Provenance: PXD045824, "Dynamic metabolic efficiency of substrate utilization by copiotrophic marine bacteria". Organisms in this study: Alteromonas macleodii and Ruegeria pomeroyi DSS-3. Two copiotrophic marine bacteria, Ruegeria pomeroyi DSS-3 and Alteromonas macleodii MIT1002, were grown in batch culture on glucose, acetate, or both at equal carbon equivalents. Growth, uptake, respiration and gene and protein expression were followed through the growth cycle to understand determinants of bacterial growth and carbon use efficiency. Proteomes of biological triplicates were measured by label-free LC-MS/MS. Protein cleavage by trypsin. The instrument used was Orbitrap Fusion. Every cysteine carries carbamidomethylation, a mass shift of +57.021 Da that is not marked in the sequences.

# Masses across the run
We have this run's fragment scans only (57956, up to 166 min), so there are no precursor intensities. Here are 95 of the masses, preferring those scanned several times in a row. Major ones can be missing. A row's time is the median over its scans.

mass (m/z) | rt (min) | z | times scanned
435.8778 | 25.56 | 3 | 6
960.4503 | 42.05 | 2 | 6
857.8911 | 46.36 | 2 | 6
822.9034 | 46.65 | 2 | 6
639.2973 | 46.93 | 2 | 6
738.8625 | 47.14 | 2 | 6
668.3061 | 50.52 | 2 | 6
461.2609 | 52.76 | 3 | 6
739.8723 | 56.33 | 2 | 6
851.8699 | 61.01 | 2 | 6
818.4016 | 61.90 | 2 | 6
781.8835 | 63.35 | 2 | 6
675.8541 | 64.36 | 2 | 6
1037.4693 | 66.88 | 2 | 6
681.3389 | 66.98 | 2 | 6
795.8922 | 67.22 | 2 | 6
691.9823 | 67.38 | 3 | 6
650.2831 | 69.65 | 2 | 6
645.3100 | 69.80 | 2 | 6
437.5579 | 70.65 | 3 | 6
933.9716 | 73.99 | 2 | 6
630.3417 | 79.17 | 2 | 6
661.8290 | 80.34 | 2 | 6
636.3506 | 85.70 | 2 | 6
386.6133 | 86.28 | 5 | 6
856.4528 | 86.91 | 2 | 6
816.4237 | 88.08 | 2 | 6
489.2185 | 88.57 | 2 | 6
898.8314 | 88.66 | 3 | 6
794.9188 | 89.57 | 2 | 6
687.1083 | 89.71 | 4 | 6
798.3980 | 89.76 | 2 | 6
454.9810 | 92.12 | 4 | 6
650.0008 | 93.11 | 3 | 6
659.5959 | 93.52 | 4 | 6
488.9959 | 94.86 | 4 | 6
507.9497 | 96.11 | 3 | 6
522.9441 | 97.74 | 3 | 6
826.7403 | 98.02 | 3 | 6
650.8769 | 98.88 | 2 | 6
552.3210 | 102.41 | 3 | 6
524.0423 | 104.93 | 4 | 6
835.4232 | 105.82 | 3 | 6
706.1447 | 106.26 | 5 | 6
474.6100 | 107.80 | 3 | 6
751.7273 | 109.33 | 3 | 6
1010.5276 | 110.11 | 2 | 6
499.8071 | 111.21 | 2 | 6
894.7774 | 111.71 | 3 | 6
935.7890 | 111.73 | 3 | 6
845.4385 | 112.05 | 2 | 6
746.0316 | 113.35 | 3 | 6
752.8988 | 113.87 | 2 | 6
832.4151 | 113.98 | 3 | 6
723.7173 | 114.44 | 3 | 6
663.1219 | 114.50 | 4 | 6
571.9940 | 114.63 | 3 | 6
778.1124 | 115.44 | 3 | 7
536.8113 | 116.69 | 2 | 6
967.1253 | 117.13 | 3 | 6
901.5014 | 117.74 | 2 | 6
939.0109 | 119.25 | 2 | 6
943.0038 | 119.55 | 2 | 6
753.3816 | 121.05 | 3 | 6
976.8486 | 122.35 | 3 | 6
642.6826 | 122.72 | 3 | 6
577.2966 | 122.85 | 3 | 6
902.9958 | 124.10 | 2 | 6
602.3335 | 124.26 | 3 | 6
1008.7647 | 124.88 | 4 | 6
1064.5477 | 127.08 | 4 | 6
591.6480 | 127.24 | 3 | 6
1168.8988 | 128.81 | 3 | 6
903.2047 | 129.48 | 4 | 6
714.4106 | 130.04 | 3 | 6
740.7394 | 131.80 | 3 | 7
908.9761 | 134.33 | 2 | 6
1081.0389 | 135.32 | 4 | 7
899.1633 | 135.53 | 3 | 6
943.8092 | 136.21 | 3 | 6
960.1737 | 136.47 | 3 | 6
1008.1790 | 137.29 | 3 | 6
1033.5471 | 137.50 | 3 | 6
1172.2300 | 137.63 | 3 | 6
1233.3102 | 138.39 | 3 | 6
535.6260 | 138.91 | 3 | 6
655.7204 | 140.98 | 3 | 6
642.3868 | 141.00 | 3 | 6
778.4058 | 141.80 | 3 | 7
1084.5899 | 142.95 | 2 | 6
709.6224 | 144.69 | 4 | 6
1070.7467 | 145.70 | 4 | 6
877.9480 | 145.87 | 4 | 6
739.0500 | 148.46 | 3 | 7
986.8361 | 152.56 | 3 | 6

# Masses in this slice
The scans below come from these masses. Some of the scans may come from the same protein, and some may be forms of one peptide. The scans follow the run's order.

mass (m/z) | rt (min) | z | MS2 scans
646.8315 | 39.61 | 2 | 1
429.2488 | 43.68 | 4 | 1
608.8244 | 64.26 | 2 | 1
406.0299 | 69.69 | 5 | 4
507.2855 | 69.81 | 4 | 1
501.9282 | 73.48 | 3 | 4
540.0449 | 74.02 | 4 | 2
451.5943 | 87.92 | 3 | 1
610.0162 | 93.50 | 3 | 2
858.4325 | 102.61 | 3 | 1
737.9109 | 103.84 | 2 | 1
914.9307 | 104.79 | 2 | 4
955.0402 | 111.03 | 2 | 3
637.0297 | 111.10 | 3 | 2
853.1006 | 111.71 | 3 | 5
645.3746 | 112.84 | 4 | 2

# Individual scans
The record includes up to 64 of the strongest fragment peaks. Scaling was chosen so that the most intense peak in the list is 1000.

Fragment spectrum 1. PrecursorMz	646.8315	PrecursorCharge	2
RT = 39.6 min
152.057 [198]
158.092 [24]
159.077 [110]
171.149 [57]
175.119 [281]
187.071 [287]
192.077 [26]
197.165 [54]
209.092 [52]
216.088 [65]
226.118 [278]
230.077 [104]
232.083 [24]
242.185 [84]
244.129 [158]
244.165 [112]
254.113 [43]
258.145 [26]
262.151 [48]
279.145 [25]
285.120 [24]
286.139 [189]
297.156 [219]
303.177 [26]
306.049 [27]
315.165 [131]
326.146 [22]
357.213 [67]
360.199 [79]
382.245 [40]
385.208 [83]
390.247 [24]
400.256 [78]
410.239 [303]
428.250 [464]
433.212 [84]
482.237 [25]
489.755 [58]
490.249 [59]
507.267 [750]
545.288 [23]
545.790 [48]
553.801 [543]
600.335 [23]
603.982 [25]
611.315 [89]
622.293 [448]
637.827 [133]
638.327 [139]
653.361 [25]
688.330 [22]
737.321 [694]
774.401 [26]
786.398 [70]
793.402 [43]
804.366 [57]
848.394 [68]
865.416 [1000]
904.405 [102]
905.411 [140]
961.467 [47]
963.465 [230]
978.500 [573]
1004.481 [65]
Shortlist:
* ADKLKDDFGQR (99%)
Protein: Shikimate dehydrogenase (NADP(+)) (aroE, Q5LLN1)
Annotation: y7 (865.416) | y4 (507.267) | y6 (737.321) | y8 (978.500) | y9^2+ (553.801) | b4 (428.250) | y5 (622.293) | b4-18 (410.239) | b2 (187.071) | y1 (175.119) | b3-18 (297.156) | int(DK) (244.129) | prec-18^2+ M+1 (638.327) | prec-18^2+ (637.827) | b3 (315.165) | a2 (159.077) | y10^2+ (611.315) | y7^2+ (433.212) | int(KL) (242.185) | y3 (360.199) | a4 (400.256) | b7 (786.398) | y7-17 (848.394) | int(DKL) (357.213) | y8^2+ (489.755) | y8-17 (961.467) | y2 (303.177) | b6-18 (653.361) | y1-17 (158.092) | y9-17^2+ (545.288)

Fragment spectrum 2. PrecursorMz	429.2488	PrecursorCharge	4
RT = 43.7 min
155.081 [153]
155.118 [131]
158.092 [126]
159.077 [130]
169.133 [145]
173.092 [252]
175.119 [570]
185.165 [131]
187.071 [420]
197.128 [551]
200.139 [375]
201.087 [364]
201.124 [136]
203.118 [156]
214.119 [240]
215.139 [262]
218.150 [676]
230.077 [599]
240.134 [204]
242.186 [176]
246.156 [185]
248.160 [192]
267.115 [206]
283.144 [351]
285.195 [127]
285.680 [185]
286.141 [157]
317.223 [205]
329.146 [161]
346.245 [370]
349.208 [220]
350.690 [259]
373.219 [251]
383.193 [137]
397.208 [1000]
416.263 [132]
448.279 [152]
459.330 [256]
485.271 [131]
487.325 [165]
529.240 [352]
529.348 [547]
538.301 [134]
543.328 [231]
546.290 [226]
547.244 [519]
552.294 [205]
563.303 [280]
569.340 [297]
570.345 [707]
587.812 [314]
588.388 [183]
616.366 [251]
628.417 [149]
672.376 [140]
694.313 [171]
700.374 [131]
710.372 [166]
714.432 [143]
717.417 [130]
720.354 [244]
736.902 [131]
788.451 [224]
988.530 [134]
Shortlist:
* VAVNVAAKQLSNPGFAK (60%)
Protein: Diguanylate cyclase domain protein (BFV95_1574, A0AB36FW18, Alteromonas macleodii), if the peptide is right
Annotation: y2 (218.150) | y2-18 (200.139) | y7 (720.354) | a3 (242.186) | y2-17 (201.124)

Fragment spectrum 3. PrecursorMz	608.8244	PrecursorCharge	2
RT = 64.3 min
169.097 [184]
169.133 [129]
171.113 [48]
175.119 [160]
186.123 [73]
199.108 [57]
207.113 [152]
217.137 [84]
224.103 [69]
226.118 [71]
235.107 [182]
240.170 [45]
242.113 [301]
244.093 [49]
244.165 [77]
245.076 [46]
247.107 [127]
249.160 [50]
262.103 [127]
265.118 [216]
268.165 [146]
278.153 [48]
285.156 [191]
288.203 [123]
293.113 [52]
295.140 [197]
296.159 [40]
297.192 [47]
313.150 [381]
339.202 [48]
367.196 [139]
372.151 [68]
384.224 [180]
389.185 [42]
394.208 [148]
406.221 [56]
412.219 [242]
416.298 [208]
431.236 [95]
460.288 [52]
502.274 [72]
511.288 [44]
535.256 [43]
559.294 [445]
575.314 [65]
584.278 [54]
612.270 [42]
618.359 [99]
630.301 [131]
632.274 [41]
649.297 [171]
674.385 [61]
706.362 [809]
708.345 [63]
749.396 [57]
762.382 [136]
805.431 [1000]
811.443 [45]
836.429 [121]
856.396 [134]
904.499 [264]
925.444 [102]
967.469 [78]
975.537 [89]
Shortlist:
* SGPAVVFGAGGAAR (99%)
Protein: Shikimate dehydrogenase (NADP(+)) (aroE, Q5LLN1)
Annotation: y9 (805.431) | y8 (706.362) | y7 (559.294) | b4 (313.150) | b3 (242.113) | y10 (904.499) | b5 (412.219) | b4-18 (295.140) | a4 (285.156) | int(PA) (169.097) | a5 (384.224) | y1 (175.119) | b5-18 (394.208) | int(PAV) (268.165) | y5 (431.236) | y11 (975.537) | y6 (502.274) | int(GPA) (226.118) | b3-18 (224.103) | int(AV) (171.113) | b6 (511.288)
Probable second peptide in the scan: EYYLNEQMK, charge 2, m/z 609.28; its peaks: y2 (278.153) | b2 (293.113) | y4 (535.256) | y5 (649.297) | y6 (762.382) | y7 (925.444)

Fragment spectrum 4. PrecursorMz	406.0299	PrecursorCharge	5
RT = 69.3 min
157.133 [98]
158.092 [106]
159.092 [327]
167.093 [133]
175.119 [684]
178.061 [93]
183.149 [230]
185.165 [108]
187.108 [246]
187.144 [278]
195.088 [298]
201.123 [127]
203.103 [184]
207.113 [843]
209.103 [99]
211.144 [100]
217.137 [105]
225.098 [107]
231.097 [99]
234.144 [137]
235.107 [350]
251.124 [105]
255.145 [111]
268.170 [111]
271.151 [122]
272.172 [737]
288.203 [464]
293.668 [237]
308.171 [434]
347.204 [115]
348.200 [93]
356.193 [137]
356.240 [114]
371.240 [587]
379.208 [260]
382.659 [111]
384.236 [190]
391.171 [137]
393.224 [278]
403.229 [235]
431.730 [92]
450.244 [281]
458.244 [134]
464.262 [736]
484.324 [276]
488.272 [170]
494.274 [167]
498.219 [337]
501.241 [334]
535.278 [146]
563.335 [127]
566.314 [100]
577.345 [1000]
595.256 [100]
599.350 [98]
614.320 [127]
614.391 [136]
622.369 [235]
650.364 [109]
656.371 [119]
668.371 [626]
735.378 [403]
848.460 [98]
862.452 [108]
Shortlist:
* TENRIPLAGVIGHPISHSK (99%)
Protein: Shikimate dehydrogenase (NADP(+)) (aroE, Q5LLN1)
Annotation: y6 (668.371) | b4 (501.241) | a2 (203.103) | y9^2+ (488.272) | b6^2+ (356.193) | y2 (234.144) | b5 (614.320) | y6-18 (650.364) | y8 (862.452) | b4^2+ (251.124) | y11^2+ (566.314) | b2 (231.097) | y17^3+ (599.350) | y8^2+ (431.730)
Probable second peptide in the scan: AVHAALGDIVPR, charge 3, m/z 406.90; its peaks: y1 (175.119) | y2 (272.172) | b3 (308.171) | y3 (371.240) | b4 (379.208) | b5 (450.244) | y4 (484.324) | y6 (656.371) | b8 (735.378) | b9 (848.460)

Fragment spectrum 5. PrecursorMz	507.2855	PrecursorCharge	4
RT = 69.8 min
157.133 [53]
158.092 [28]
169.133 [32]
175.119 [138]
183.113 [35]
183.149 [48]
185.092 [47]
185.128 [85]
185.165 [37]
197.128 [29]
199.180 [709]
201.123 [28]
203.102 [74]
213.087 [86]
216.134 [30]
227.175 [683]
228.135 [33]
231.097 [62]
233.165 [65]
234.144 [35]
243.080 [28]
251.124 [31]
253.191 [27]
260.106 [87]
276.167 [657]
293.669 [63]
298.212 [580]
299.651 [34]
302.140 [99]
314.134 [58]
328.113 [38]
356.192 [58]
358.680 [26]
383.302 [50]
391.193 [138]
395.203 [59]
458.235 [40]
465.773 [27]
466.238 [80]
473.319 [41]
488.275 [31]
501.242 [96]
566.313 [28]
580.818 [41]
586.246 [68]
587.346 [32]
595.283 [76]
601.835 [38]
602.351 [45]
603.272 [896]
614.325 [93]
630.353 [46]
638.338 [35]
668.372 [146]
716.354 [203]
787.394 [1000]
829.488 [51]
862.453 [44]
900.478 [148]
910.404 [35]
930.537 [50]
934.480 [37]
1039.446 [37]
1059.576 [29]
The same neutral mass as scan 4, in a different charge state. Recurring here: that scan's b4^2+, b5, b6^2+, y2, y6, y8, y9^2+ and y11^2+.
Shortlist:
* TENRIPLAGVIGHPISHSK (90%)
Protein: Shikimate dehydrogenase (NADP(+)) (aroE, Q5LLN1)
Annotation: y6 (668.372) | b4 (501.242) | b5 (614.325) | b2-18 (213.087) | a2 (203.102) | b2 (231.097) | b6^2+ (356.192) | b12-18^2+ (602.351) | y8 (862.453) | y4 (458.235) | y12^2+ (601.835) | b3-17 (328.113) | y2 (234.144) | b4^2+ (251.124) | y9^2+ (488.275) | y2-18 (216.134) | y11^2+ (566.313)
Probable second peptide in the scan: MQVTETLNEGLKR, charge 3, m/z 506.94; its peaks: y1 (175.119) | b2 (260.106) | y4 (473.319) | y7 (829.488) | y8 (930.537) | y9 (1059.576)

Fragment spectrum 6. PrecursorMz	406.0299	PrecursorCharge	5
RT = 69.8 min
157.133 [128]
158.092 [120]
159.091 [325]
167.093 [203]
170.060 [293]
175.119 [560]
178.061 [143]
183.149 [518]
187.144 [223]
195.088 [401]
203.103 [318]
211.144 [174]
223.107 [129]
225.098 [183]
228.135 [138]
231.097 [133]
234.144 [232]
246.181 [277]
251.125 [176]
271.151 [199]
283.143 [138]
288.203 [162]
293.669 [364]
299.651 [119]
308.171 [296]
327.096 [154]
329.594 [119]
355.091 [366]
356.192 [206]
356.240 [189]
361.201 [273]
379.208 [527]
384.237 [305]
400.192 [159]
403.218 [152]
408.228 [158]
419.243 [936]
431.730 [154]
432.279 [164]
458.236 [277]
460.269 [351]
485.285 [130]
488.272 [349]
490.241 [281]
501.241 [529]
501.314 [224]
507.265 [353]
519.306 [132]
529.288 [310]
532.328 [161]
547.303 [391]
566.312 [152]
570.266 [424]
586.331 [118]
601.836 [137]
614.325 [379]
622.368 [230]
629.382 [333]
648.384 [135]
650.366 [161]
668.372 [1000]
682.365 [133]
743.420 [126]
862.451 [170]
Same precursor as scan 4. Shared peaks include that scan's b5, b6^2+, y2, y6, y8, y8^2+, y9^2+ and y11^2+.
Shortlist:
* TENRIPLAGVIGHPISHSK (99%)
Protein: Shikimate dehydrogenase (NADP(+)) (aroE, Q5LLN1)
Annotation: y6 (668.372) | b4 (501.241) | b5 (614.325) | y9^2+ (488.272) | a2 (203.103) | y10-17^2+ (529.288) | int(NRI) (384.237) | int(IGH) (308.171) | y4 (458.236) | y2 (234.144) | b6^2+ (356.192) | b4^2+ (251.125) | y8 (862.451) | y6-18 (650.366) | int(ENR) (400.192) | y8^2+ (431.730) | y11^2+ (566.312) | y7^2+ (403.218) | int(AGV) (228.135) | y12^2+ (601.836) | b2 (231.097) | a5 (586.331)

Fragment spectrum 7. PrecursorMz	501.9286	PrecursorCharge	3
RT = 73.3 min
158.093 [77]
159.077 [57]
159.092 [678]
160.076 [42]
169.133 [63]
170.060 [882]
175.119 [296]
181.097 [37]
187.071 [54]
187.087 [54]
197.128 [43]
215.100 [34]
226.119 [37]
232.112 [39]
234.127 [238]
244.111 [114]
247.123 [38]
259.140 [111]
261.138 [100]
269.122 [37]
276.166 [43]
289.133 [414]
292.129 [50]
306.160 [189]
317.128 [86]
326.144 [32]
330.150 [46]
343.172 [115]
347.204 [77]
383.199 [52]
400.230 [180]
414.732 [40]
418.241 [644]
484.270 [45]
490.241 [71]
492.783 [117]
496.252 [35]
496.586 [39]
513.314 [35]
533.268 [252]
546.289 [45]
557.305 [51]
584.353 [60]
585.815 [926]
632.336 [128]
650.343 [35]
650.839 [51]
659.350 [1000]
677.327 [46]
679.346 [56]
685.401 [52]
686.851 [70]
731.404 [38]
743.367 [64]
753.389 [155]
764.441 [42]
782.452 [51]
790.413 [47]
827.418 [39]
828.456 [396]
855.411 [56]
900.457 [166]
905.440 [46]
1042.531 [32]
Shortlist:
* WFGERPVVDAATR (99%)
Protein: Shikimate dehydrogenase (NADP(+)) (aroE, Q5LLN1)
Annotation: y12^2+ (659.350) | y11^2+ (585.815) | imm. W (159.092) | y4 (418.241) | y8 (828.456) | y1 (175.119) | y5 (533.268) | a2 (306.160) | y4-18 (400.230) | y6 (632.336) | y9^2+ (492.783) | int(GER) (343.172) | y2-17 (259.140) | y3 (347.204) | y1-17 (158.093) | int(FGER) (490.241) | int(PV-28) (169.133) | int(GE-28) (159.077) | b7-17 (855.411) | int(GE) (187.071) | y10^2+ (557.305) | y12-17^2+ (650.839) | b5-17^2+ (330.150) | y9-17^2+ (484.270) | int(PV) (197.128) | y2 (276.166) | y8^2+ (414.732) | prec-17^3+ M+1 (496.586) | y7 (731.404) | prec-17^3+ (496.252) | y12-18^2+ (650.343) | int(VD) (215.100)

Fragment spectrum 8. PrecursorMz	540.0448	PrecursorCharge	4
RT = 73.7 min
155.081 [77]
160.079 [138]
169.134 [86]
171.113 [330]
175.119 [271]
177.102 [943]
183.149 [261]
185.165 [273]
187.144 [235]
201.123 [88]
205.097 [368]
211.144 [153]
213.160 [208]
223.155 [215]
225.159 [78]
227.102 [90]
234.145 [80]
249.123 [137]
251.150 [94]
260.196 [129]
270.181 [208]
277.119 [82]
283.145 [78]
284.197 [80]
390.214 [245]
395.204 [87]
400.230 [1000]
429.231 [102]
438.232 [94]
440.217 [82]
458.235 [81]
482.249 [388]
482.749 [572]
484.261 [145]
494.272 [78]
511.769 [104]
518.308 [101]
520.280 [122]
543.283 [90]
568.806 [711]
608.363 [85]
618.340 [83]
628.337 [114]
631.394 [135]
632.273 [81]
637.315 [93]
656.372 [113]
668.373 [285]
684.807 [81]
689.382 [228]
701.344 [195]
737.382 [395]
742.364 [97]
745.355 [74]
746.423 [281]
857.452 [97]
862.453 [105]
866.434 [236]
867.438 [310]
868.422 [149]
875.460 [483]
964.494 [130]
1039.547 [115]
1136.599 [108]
Compared with scan 4, the neutral mass is about 131.04 Da heavier. The peaks in common include scan 4's y2, y6 and y8.
Shortlist:
* MTENRIPLAGVIGHPISHSK (90%)
Protein: Shikimate dehydrogenase (NADP(+)) (aroE, Q5LLN1)
Annotation: y3-18^2+ (177.102) | a2 (205.097) | y6 (668.373) | y8 (862.453) | y4 (458.235) | y2 (234.145)

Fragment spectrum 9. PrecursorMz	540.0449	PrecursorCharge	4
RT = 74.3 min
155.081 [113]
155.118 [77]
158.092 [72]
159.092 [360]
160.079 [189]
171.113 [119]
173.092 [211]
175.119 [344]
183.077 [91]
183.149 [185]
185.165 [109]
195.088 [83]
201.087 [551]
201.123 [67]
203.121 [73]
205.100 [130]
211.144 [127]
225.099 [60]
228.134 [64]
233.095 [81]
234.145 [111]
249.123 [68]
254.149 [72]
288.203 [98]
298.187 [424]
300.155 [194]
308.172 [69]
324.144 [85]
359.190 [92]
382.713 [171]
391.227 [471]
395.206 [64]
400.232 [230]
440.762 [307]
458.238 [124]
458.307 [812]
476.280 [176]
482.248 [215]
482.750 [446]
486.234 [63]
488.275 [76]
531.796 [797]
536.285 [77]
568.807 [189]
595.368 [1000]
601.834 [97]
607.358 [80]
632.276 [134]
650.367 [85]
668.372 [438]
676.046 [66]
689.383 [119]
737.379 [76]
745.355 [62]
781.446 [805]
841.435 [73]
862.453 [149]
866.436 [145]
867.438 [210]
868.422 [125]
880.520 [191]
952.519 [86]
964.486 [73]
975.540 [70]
The same precursor as scan 8. Shared peaks include scan 8's y2, y4, y6 and y8.
Shortlist:
* MTENRIPLAGVIGHPISHSK (90%)
Protein: Shikimate dehydrogenase (NADP(+)) (aroE, Q5LLN1)
Annotation: y6 (668.372) | y8 (862.453) | b5 (632.276) | a2 (205.100) | y4 (458.238) | y2 (234.145) | y12^2+ (601.834) | y6-18 (650.367) | b2 (233.095) | y9^2+ (488.275) | y9 (975.540) | y19^3+ (676.046) | b6 (745.355)

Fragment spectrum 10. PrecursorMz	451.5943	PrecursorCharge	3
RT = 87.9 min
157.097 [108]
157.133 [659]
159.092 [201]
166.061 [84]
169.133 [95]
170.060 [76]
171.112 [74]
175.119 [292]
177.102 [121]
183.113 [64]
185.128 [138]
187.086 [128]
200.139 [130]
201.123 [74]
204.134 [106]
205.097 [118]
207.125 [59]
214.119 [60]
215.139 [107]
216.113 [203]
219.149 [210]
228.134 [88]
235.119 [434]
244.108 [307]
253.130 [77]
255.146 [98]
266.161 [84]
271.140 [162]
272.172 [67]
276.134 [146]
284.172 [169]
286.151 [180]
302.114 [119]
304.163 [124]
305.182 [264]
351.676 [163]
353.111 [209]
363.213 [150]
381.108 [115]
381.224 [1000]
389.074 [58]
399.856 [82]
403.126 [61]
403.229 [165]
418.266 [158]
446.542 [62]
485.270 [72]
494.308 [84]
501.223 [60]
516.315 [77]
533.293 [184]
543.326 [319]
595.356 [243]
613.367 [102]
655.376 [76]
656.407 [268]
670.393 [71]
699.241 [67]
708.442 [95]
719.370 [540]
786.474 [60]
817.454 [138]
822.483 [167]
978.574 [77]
Shortlist:
* AGFVGVNITIPHK (99%)
Protein: Shikimate dehydrogenase (NADP(+)) (aroE, Q5LLN1)
Annotation: y3 (381.224) | y5 (595.356) | y2 (284.172) | y7 (822.483) | y7-17^2+ (403.229) | int(GVN) (271.140) | y3-18 (363.213) | b3 (276.134) | int(GFV) (304.163) | y6 (708.442) | y2-18 (266.161) | y4 (494.308) | y9 (978.574)
Probable second peptide in the scan: AIWDITGK, charge 2, m/z 452.25; its peaks: b2 (185.128) | y2 (204.134) | y3 (305.182) | y4 (418.266) | y5 (533.293) | y6 (719.370)

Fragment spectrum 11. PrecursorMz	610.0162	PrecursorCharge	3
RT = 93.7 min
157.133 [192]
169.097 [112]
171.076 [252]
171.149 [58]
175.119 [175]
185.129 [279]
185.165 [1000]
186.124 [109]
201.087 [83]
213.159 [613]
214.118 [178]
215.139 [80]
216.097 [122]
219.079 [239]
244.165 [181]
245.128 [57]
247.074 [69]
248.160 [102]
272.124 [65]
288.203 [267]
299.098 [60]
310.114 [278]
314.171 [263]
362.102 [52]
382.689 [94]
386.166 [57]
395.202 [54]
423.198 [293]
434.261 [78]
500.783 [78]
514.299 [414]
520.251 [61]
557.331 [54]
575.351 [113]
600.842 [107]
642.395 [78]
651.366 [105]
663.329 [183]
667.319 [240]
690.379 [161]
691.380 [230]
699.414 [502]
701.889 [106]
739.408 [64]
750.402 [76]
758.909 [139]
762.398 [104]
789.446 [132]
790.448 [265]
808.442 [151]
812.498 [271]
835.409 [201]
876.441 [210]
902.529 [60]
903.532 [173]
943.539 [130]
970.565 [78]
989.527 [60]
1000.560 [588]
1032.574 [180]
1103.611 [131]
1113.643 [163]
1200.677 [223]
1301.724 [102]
Shortlist:
* LVVNTTSLGMIGKPELR (99%)
Protein: Shikimate dehydrogenase (NADP(+)) (aroE, Q5LLN1)
Annotation: a2 (185.165) | b2 (213.159) | y9 (1000.560) | y6 (699.414) | y4 (514.299) | y7 (812.498) | y2 (288.203) | y11 (1200.677) | int(VN) (214.118) | y1 (175.119) | y10 (1113.643) | y15^2+ (808.442) | y14^2+ (758.909) | y8 (943.539) | int(NT) (216.097) | int(GK) (186.124) | y11^2+ (600.842) | y13^2+ (701.889) | y12^2+ (651.366) | y12 (1301.724) | y9^2+ (500.783) | y5 (642.395) | y14-17^2+ (750.402) | y10^2+ (557.331)
Probable second peptide in the scan: DGHLPFPAINVNDSVTK, charge 3, m/z 608.65; its peaks: y2 (248.160) | b3 (310.114) | b4 (423.198) | y4 (434.261) | b5 (520.251) | y6 (663.329) | b6 (667.319) | y7 (762.398) | b8 (835.409) | y8 (876.441) | y9 (989.527)

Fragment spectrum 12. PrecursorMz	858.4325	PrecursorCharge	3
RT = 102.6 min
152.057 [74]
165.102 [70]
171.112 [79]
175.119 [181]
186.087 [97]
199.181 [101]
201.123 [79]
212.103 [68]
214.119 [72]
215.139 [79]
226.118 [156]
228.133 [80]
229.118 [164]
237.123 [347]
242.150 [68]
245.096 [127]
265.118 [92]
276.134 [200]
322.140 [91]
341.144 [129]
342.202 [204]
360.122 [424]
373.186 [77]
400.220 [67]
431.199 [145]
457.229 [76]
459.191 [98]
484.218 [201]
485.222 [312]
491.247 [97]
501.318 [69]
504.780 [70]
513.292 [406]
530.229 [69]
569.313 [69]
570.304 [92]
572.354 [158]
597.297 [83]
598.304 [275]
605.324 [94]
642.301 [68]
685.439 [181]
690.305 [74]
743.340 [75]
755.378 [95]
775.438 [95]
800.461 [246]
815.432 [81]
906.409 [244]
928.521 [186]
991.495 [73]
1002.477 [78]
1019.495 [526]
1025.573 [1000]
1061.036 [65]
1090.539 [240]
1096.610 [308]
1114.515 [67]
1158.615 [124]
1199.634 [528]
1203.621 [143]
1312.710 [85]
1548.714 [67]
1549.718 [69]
Shortlist:
* TYGINGHYIPM(+15.99)DVAPQDLAQVVR (99%)
Protein: Shikimate dehydrogenase (NADP(+)) (aroE, Q5LLN1)
Annotation: y9 (1025.573) | b9 (1019.495) | int(PM(+15.99)D) (360.122) | y9^2+ (513.292) | a2 (237.123) | y10 (1096.610) | y7 (800.461) | b8 (906.409) | y8 (928.521) | y1 (175.119) | y6 (685.439) | int(DL) (229.118) | y5 (572.354) | int(PQ) (226.118) | int(PQD) (341.144) | int(PM(+15.99)) (245.096) | int(PM(+15.99)DV) (459.191) | b2 (265.118) | b3 (322.140) | int(IN) (228.133) | int(GI) (171.112) | int(DL-28) (201.123) | b7 (743.340) | a9 (991.495) | y9-17^2+ (504.780) | int(PM(+15.99)DVA) (530.229) | b14 M+1 (1549.718) | y4 (501.318) | b14 (1548.714) | y19-18^2+ (1061.036)

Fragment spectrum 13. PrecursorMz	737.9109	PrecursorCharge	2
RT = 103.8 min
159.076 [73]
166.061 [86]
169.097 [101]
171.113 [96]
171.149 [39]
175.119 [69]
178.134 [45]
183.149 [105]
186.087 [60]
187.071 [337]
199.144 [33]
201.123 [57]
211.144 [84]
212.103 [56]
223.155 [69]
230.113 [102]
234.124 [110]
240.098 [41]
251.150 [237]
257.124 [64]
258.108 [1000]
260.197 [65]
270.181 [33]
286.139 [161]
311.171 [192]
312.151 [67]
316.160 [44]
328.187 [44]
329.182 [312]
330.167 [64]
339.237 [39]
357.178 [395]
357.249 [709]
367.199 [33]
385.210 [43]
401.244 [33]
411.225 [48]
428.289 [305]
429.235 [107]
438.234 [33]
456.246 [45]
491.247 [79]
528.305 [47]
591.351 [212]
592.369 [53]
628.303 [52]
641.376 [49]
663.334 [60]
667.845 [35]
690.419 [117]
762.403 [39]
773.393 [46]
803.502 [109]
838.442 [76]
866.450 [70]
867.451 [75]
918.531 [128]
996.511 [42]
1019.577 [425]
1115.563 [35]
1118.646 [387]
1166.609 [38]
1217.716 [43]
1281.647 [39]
Shortlist:
* ADAVVTDLVYAPLK (99%)
Protein: Shikimate dehydrogenase (NADP(+)) (aroE, Q5LLN1)
Annotation: b3 (258.108) | y3 (357.249) | y9 (1019.577) | b4 (357.178) | y10 (1118.646) | b2 (187.071) | a4 (329.182) | y4 (428.289) | y5 (591.351) | int(DAV) (286.139) | y8 (918.531) | y6 (690.419) | y7 (803.502) | int(VTDL) (429.235) | int(PL-28) (183.149) | a3 (230.113) | int(AP) (169.097) | int(AV) (171.113) | int(PL) (211.144) | a2 (159.076) | y2 (260.197) | int(TDL) (330.167) | int(VT) (201.123) | b5 (456.246) | int(DLV) (328.187) | y11 (1217.716) | int(DAVV) (385.210) | b3-18 (240.098) | int(VV-28) (171.149) | y3-18 (339.237) | int(AVV) (270.181) | int(VV) (199.144) | b5-18 (438.234)
Probable second peptide in the scan: LHPAFANLTEAEMIKDGLSAPLHSGAEK, charge 4, m/z 737.63; its peaks: b2 (251.150) | y5 (491.247) | y6 (628.303) | y8 (838.442) | y10 (996.511) | y13 (1281.647)

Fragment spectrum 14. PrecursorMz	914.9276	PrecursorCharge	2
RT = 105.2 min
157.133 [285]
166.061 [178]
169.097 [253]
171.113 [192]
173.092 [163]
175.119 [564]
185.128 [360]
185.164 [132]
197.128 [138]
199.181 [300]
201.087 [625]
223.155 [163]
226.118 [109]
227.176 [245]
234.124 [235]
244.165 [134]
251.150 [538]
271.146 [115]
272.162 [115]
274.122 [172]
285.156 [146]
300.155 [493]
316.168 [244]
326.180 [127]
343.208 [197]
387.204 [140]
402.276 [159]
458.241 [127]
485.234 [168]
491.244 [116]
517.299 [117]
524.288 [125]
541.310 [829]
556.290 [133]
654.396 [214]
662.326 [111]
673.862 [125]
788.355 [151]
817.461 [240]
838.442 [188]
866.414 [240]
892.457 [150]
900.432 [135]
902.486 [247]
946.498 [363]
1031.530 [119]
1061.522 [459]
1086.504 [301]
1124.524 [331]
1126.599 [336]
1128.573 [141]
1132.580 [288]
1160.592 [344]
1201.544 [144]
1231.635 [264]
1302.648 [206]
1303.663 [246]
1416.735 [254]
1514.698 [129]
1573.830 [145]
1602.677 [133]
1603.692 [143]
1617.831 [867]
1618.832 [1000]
Shortlist:
* ILADNTDGYGFMENLR (90%)
Protein: Shikimate dehydrogenase (NADP(+)) (aroE, Q5LLN1)
Annotation: y1 (175.119) | y9 (1086.504) | a2 (199.181) | b2 (227.176) | y7 (866.414) | y10 (1201.544) | y14 M+1 (1603.692) | y14 (1602.677) | y5 (662.326)

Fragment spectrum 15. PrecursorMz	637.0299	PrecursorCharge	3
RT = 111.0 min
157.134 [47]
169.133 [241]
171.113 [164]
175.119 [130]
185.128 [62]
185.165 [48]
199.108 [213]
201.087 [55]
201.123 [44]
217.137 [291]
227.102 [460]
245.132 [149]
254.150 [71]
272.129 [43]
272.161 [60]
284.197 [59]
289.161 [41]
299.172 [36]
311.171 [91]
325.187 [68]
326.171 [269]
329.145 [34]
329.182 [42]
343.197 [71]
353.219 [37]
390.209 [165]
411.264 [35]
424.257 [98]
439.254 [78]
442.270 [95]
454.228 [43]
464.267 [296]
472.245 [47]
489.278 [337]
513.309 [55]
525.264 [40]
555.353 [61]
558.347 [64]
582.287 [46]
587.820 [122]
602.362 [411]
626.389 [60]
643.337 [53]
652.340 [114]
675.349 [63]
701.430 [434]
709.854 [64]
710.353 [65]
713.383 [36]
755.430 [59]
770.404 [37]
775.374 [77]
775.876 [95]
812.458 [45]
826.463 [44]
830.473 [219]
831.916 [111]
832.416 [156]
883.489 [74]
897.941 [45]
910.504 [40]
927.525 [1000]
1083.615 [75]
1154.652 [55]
Shortlist:
* AVISALAEAGVPEVIVTNR (99%)
Protein: Shikimate dehydrogenase (NADP(+)) (aroE, Q5LLN1)
Annotation: y8 (927.525) | int(PE) (227.102) | y6 (701.430) | y5 (602.362) | y4 (489.278) | y8^2+ (464.267) | int(VPE) (326.171) | y7 (830.473) | int(PE-28) (199.108) | y3 (390.209) | b2 (171.113) | y1 (175.119) | b5-18 (424.257) | b5 (442.270) | int(PEVI) (439.254) | y10 (1083.615) | b10 (883.489) | int(SALA) (343.197) | int(GVP) (254.150) | int(AGVP) (325.187) | int(AL) (185.128) | b6 (555.353) | int(ISA) (272.161) | b7 (626.389) | b3 (284.197) | b8 (755.430) | y11 (1154.652) | int(AE) (201.087) | int(AL-28) (157.134) | y7-18 (812.458) | int(IS) (201.123) | b9 (826.463) | y2 (289.161) | y8-17 (910.504) | b4-18 (353.219) | int(AEAG) (329.145)

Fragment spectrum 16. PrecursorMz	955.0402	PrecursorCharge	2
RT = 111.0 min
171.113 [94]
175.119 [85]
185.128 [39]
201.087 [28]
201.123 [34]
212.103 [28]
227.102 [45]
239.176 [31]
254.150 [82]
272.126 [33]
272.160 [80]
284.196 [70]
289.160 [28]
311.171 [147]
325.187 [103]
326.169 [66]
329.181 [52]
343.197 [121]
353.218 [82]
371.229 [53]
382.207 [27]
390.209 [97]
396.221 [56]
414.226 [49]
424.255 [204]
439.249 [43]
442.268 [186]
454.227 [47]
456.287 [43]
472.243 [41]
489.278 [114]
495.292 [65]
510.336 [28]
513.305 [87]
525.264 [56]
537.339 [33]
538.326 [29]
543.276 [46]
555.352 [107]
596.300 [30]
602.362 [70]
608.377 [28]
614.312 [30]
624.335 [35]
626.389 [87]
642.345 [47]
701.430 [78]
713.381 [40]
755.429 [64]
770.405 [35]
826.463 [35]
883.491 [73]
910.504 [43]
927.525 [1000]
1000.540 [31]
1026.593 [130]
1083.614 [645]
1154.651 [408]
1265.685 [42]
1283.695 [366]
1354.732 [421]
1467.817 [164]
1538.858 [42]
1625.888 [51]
The same neutral mass as scan 15, in a different charge state and at about the same time. Shared peaks include that scan's y2, y3, y4, y5, y6, y8, y10 and y11.
Shortlist:
* AVISALAEAGVPEVIVTNR (99%)
Protein: Shikimate dehydrogenase (NADP(+)) (aroE, Q5LLN1)
Annotation: y8 (927.525) | y10 (1083.614) | y13 (1354.732) | y11 (1154.651) | y12 (1283.695) | b5-18 (424.255) | b5 (442.268) | y14 (1467.817) | y9 (1026.593) | int(SALA) (343.197) | y4 (489.278) | b6 (555.352) | int(AGVP) (325.187) | y3 (390.209) | b2 (171.113) | b7 (626.389) | y1 (175.119) | b4-18 (353.218) | int(GVP) (254.150) | int(ISA) (272.160) | y6 (701.430) | b10 (883.491) | b3 (284.196) | y5 (602.362) | int(VPE) (326.169) | b8 (755.429) | b4 (371.229) | y16 (1625.888) | y12^2+ (642.345) | int(PE) (227.102) | y8-17 (910.504) | y15 (1538.858) | y12-18 (1265.685) | int(AL) (185.128) | b9 (826.463) | int(IS) (201.123) | int(AEA) (272.126) | b6-18 (537.339) | int(PEVIV) (538.326) | b7-18 (608.377) | y2 (289.160) | int(AE) (201.087)

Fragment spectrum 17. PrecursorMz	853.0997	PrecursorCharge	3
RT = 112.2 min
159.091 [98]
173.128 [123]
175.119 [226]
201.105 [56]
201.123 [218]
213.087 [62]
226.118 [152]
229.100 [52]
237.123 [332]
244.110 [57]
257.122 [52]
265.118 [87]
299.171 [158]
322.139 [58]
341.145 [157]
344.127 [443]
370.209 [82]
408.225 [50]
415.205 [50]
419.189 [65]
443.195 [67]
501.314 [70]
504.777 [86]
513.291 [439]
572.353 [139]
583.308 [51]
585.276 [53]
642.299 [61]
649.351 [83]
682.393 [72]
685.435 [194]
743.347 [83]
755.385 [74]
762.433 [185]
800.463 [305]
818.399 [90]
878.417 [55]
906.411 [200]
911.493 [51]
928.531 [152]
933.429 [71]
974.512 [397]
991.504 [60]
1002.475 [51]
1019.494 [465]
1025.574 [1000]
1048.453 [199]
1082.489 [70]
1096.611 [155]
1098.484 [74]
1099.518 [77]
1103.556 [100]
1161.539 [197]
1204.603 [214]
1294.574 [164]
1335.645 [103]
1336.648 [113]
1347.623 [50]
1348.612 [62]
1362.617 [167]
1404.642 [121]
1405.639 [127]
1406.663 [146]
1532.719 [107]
Compared with scan 12, the neutral mass is about 16.00 Da lighter. The peaks in common include scan 12's y1, y4, y5, y6, y7, y9, y9^2+ and y10. Shifted by that mass: scan 12's b14 to 1532.719.
Shortlist:
* TYGINGHYIPMDVAPQDLAQVVR (99%)
Protein: Shikimate dehydrogenase (NADP(+)) (aroE, Q5LLN1)
Annotation: y9 (1025.574) | b9 (1019.494) | int(PMD) (344.127) | y9^2+ (513.291) | a2 (237.123) | y7 (800.463) | y1 (175.119) | b8 (906.411) | y6 (685.435) | b12 (1362.617) | int(AQV) (299.171) | int(PQD) (341.145) | y10 (1096.611) | int(PQ) (226.118) | y5 (572.353) | b14 (1532.719) | b2 (265.118) | y9-17^2+ (504.777) | b7 (743.347) | b10-17 (1099.518) | y4 (501.314) | int(PMDV) (443.195) | a9 (991.504) | b3 (322.139) | int(PM-28) (201.105) | a8 (878.417) | int(PM) (229.100) | b9-17 (1002.475) | y8-17 (911.493)

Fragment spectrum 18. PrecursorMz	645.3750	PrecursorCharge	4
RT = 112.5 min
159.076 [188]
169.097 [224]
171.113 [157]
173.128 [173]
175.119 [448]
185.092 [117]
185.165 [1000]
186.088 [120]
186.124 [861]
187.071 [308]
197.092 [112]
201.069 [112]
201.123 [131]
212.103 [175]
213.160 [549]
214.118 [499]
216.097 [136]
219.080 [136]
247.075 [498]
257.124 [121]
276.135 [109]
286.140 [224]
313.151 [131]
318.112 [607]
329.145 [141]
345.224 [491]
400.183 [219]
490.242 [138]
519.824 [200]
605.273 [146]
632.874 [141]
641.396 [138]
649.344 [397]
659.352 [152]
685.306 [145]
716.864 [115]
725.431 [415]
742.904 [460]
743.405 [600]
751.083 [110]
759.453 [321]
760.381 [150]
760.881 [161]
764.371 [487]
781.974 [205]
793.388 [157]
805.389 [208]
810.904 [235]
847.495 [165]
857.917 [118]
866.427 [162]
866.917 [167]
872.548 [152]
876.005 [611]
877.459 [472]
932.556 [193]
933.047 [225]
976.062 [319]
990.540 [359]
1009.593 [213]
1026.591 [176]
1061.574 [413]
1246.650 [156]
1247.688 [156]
Relative to scan 11, the neutral mass is about 750.44 Da heavier. Recurring here: that scan's b2 and y1. Shifted by that mass, divided by the ion's charge: that scan's y9^2+ to 876.005 (y16^2+ here), y11^2+ to 976.062 (y18^2+ here), y12^2+ to 1026.591 (y19^2+ here).
Shortlist:
* LVVNTTSLGMIGKPELRVPLDGLR (99%)
Protein: Shikimate dehydrogenase (NADP(+)) (aroE, Q5LLN1)
Annotation: a2 (185.165) | y16^2+ (876.005) | b2 (213.160) | y3 (345.224) | y1 (175.119) | y13^2+ (725.431) | y18^2+ (976.062) | int(LDG) (286.140) | y14^2+ (781.974) | y9^2+ (519.824) | y19^2+ (1026.591) | y15^2+ (847.495) | y11^2+ (632.874)
Probable second peptide in the scan: NVDAVDAFQTSDAGQALLDSMQKR, charge 4, m/z 645.81; its peaks: b2 (214.118) | b3 (329.145) | b4 (400.183) | y5 (649.344) | y6 (764.371) | y7 (877.459) | y8 (990.540) | y9 (1061.574)

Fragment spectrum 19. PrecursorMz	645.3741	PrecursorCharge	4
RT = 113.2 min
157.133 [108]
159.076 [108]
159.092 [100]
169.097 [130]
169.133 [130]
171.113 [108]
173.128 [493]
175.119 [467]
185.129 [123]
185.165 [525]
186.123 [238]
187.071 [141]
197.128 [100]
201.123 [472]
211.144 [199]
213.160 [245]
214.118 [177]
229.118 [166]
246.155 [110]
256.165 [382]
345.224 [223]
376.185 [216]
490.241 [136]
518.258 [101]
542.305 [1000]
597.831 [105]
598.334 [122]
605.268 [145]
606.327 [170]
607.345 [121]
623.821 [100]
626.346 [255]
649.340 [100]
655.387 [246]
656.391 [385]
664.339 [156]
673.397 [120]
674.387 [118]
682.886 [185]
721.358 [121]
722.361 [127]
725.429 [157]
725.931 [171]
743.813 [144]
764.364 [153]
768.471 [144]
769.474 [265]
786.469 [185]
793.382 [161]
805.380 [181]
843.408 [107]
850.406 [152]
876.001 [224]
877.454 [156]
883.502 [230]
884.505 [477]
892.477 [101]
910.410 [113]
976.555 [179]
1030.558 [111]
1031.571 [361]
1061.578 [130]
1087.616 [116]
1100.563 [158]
The same precursor as scan 18. Shared peaks include scan 18's b2, y1, y3, y13^2+ and y16^2+.
Shortlist:
* LVVNTTSLGMIGKPELRVPLDGLR (60%)
Protein: Shikimate dehydrogenase (NADP(+)) (aroE, Q5LLN1), if the peptide is right
Annotation: a2 (185.165) | y1 (175.119) | b2 (213.160) | y16^2+ (876.001) | y3 (345.224) | y13^2+ M+1 (725.931) | y13^2+ (725.429)

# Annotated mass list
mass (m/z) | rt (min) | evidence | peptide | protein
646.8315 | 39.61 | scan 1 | ADKLKDDFGQR | aroE
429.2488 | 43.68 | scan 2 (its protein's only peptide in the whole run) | VAVNVAAKQLSNPGFAK (uncertain) | Diguanylate cyclase domain protein (A0AB36FW18), if the peptide is right (rests on one peptide)
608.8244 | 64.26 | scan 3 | SGPAVVFGAGGAAR | aroE
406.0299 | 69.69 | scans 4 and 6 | TENRIPLAGVIGHPISHSK | aroE
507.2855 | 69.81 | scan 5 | TENRIPLAGVIGHPISHSK | aroE
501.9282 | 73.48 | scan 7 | WFGERPVVDAATR | aroE
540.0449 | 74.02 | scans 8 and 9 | MTENRIPLAGVIGHPISHSK | aroE
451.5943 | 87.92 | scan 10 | AGFVGVNITIPHK | aroE
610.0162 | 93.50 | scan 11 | LVVNTTSLGMIGKPELR | aroE
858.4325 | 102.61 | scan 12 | TYGINGHYIPM(+15.99)DVAPQDLAQVVR | aroE
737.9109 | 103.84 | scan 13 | ADAVVTDLVYAPLK | aroE
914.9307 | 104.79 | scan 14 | ILADNTDGYGFMENLR | aroE
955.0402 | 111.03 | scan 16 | AVISALAEAGVPEVIVTNR | aroE
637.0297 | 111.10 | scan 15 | AVISALAEAGVPEVIVTNR | aroE
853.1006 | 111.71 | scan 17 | TYGINGHYIPMDVAPQDLAQVVR | aroE
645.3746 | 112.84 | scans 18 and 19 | LVVNTTSLGMIGKPELRVPLDGLR | aroE

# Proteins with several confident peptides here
- Scans 1, 3, 4, 5, 6, 7, 8, 9, 10, 11, 12, 13, 14, 15, 16, 17 and 18: 12 peptides of Shikimate dehydrogenase (NADP(+)) (aroE, Q5LLN1). These scans cover residues 1-20, 31-53, 58-70, 101-116, 126-158, 163-173, 191-228 and 260-272 of its 277 residues. Scan 19 may belong here too.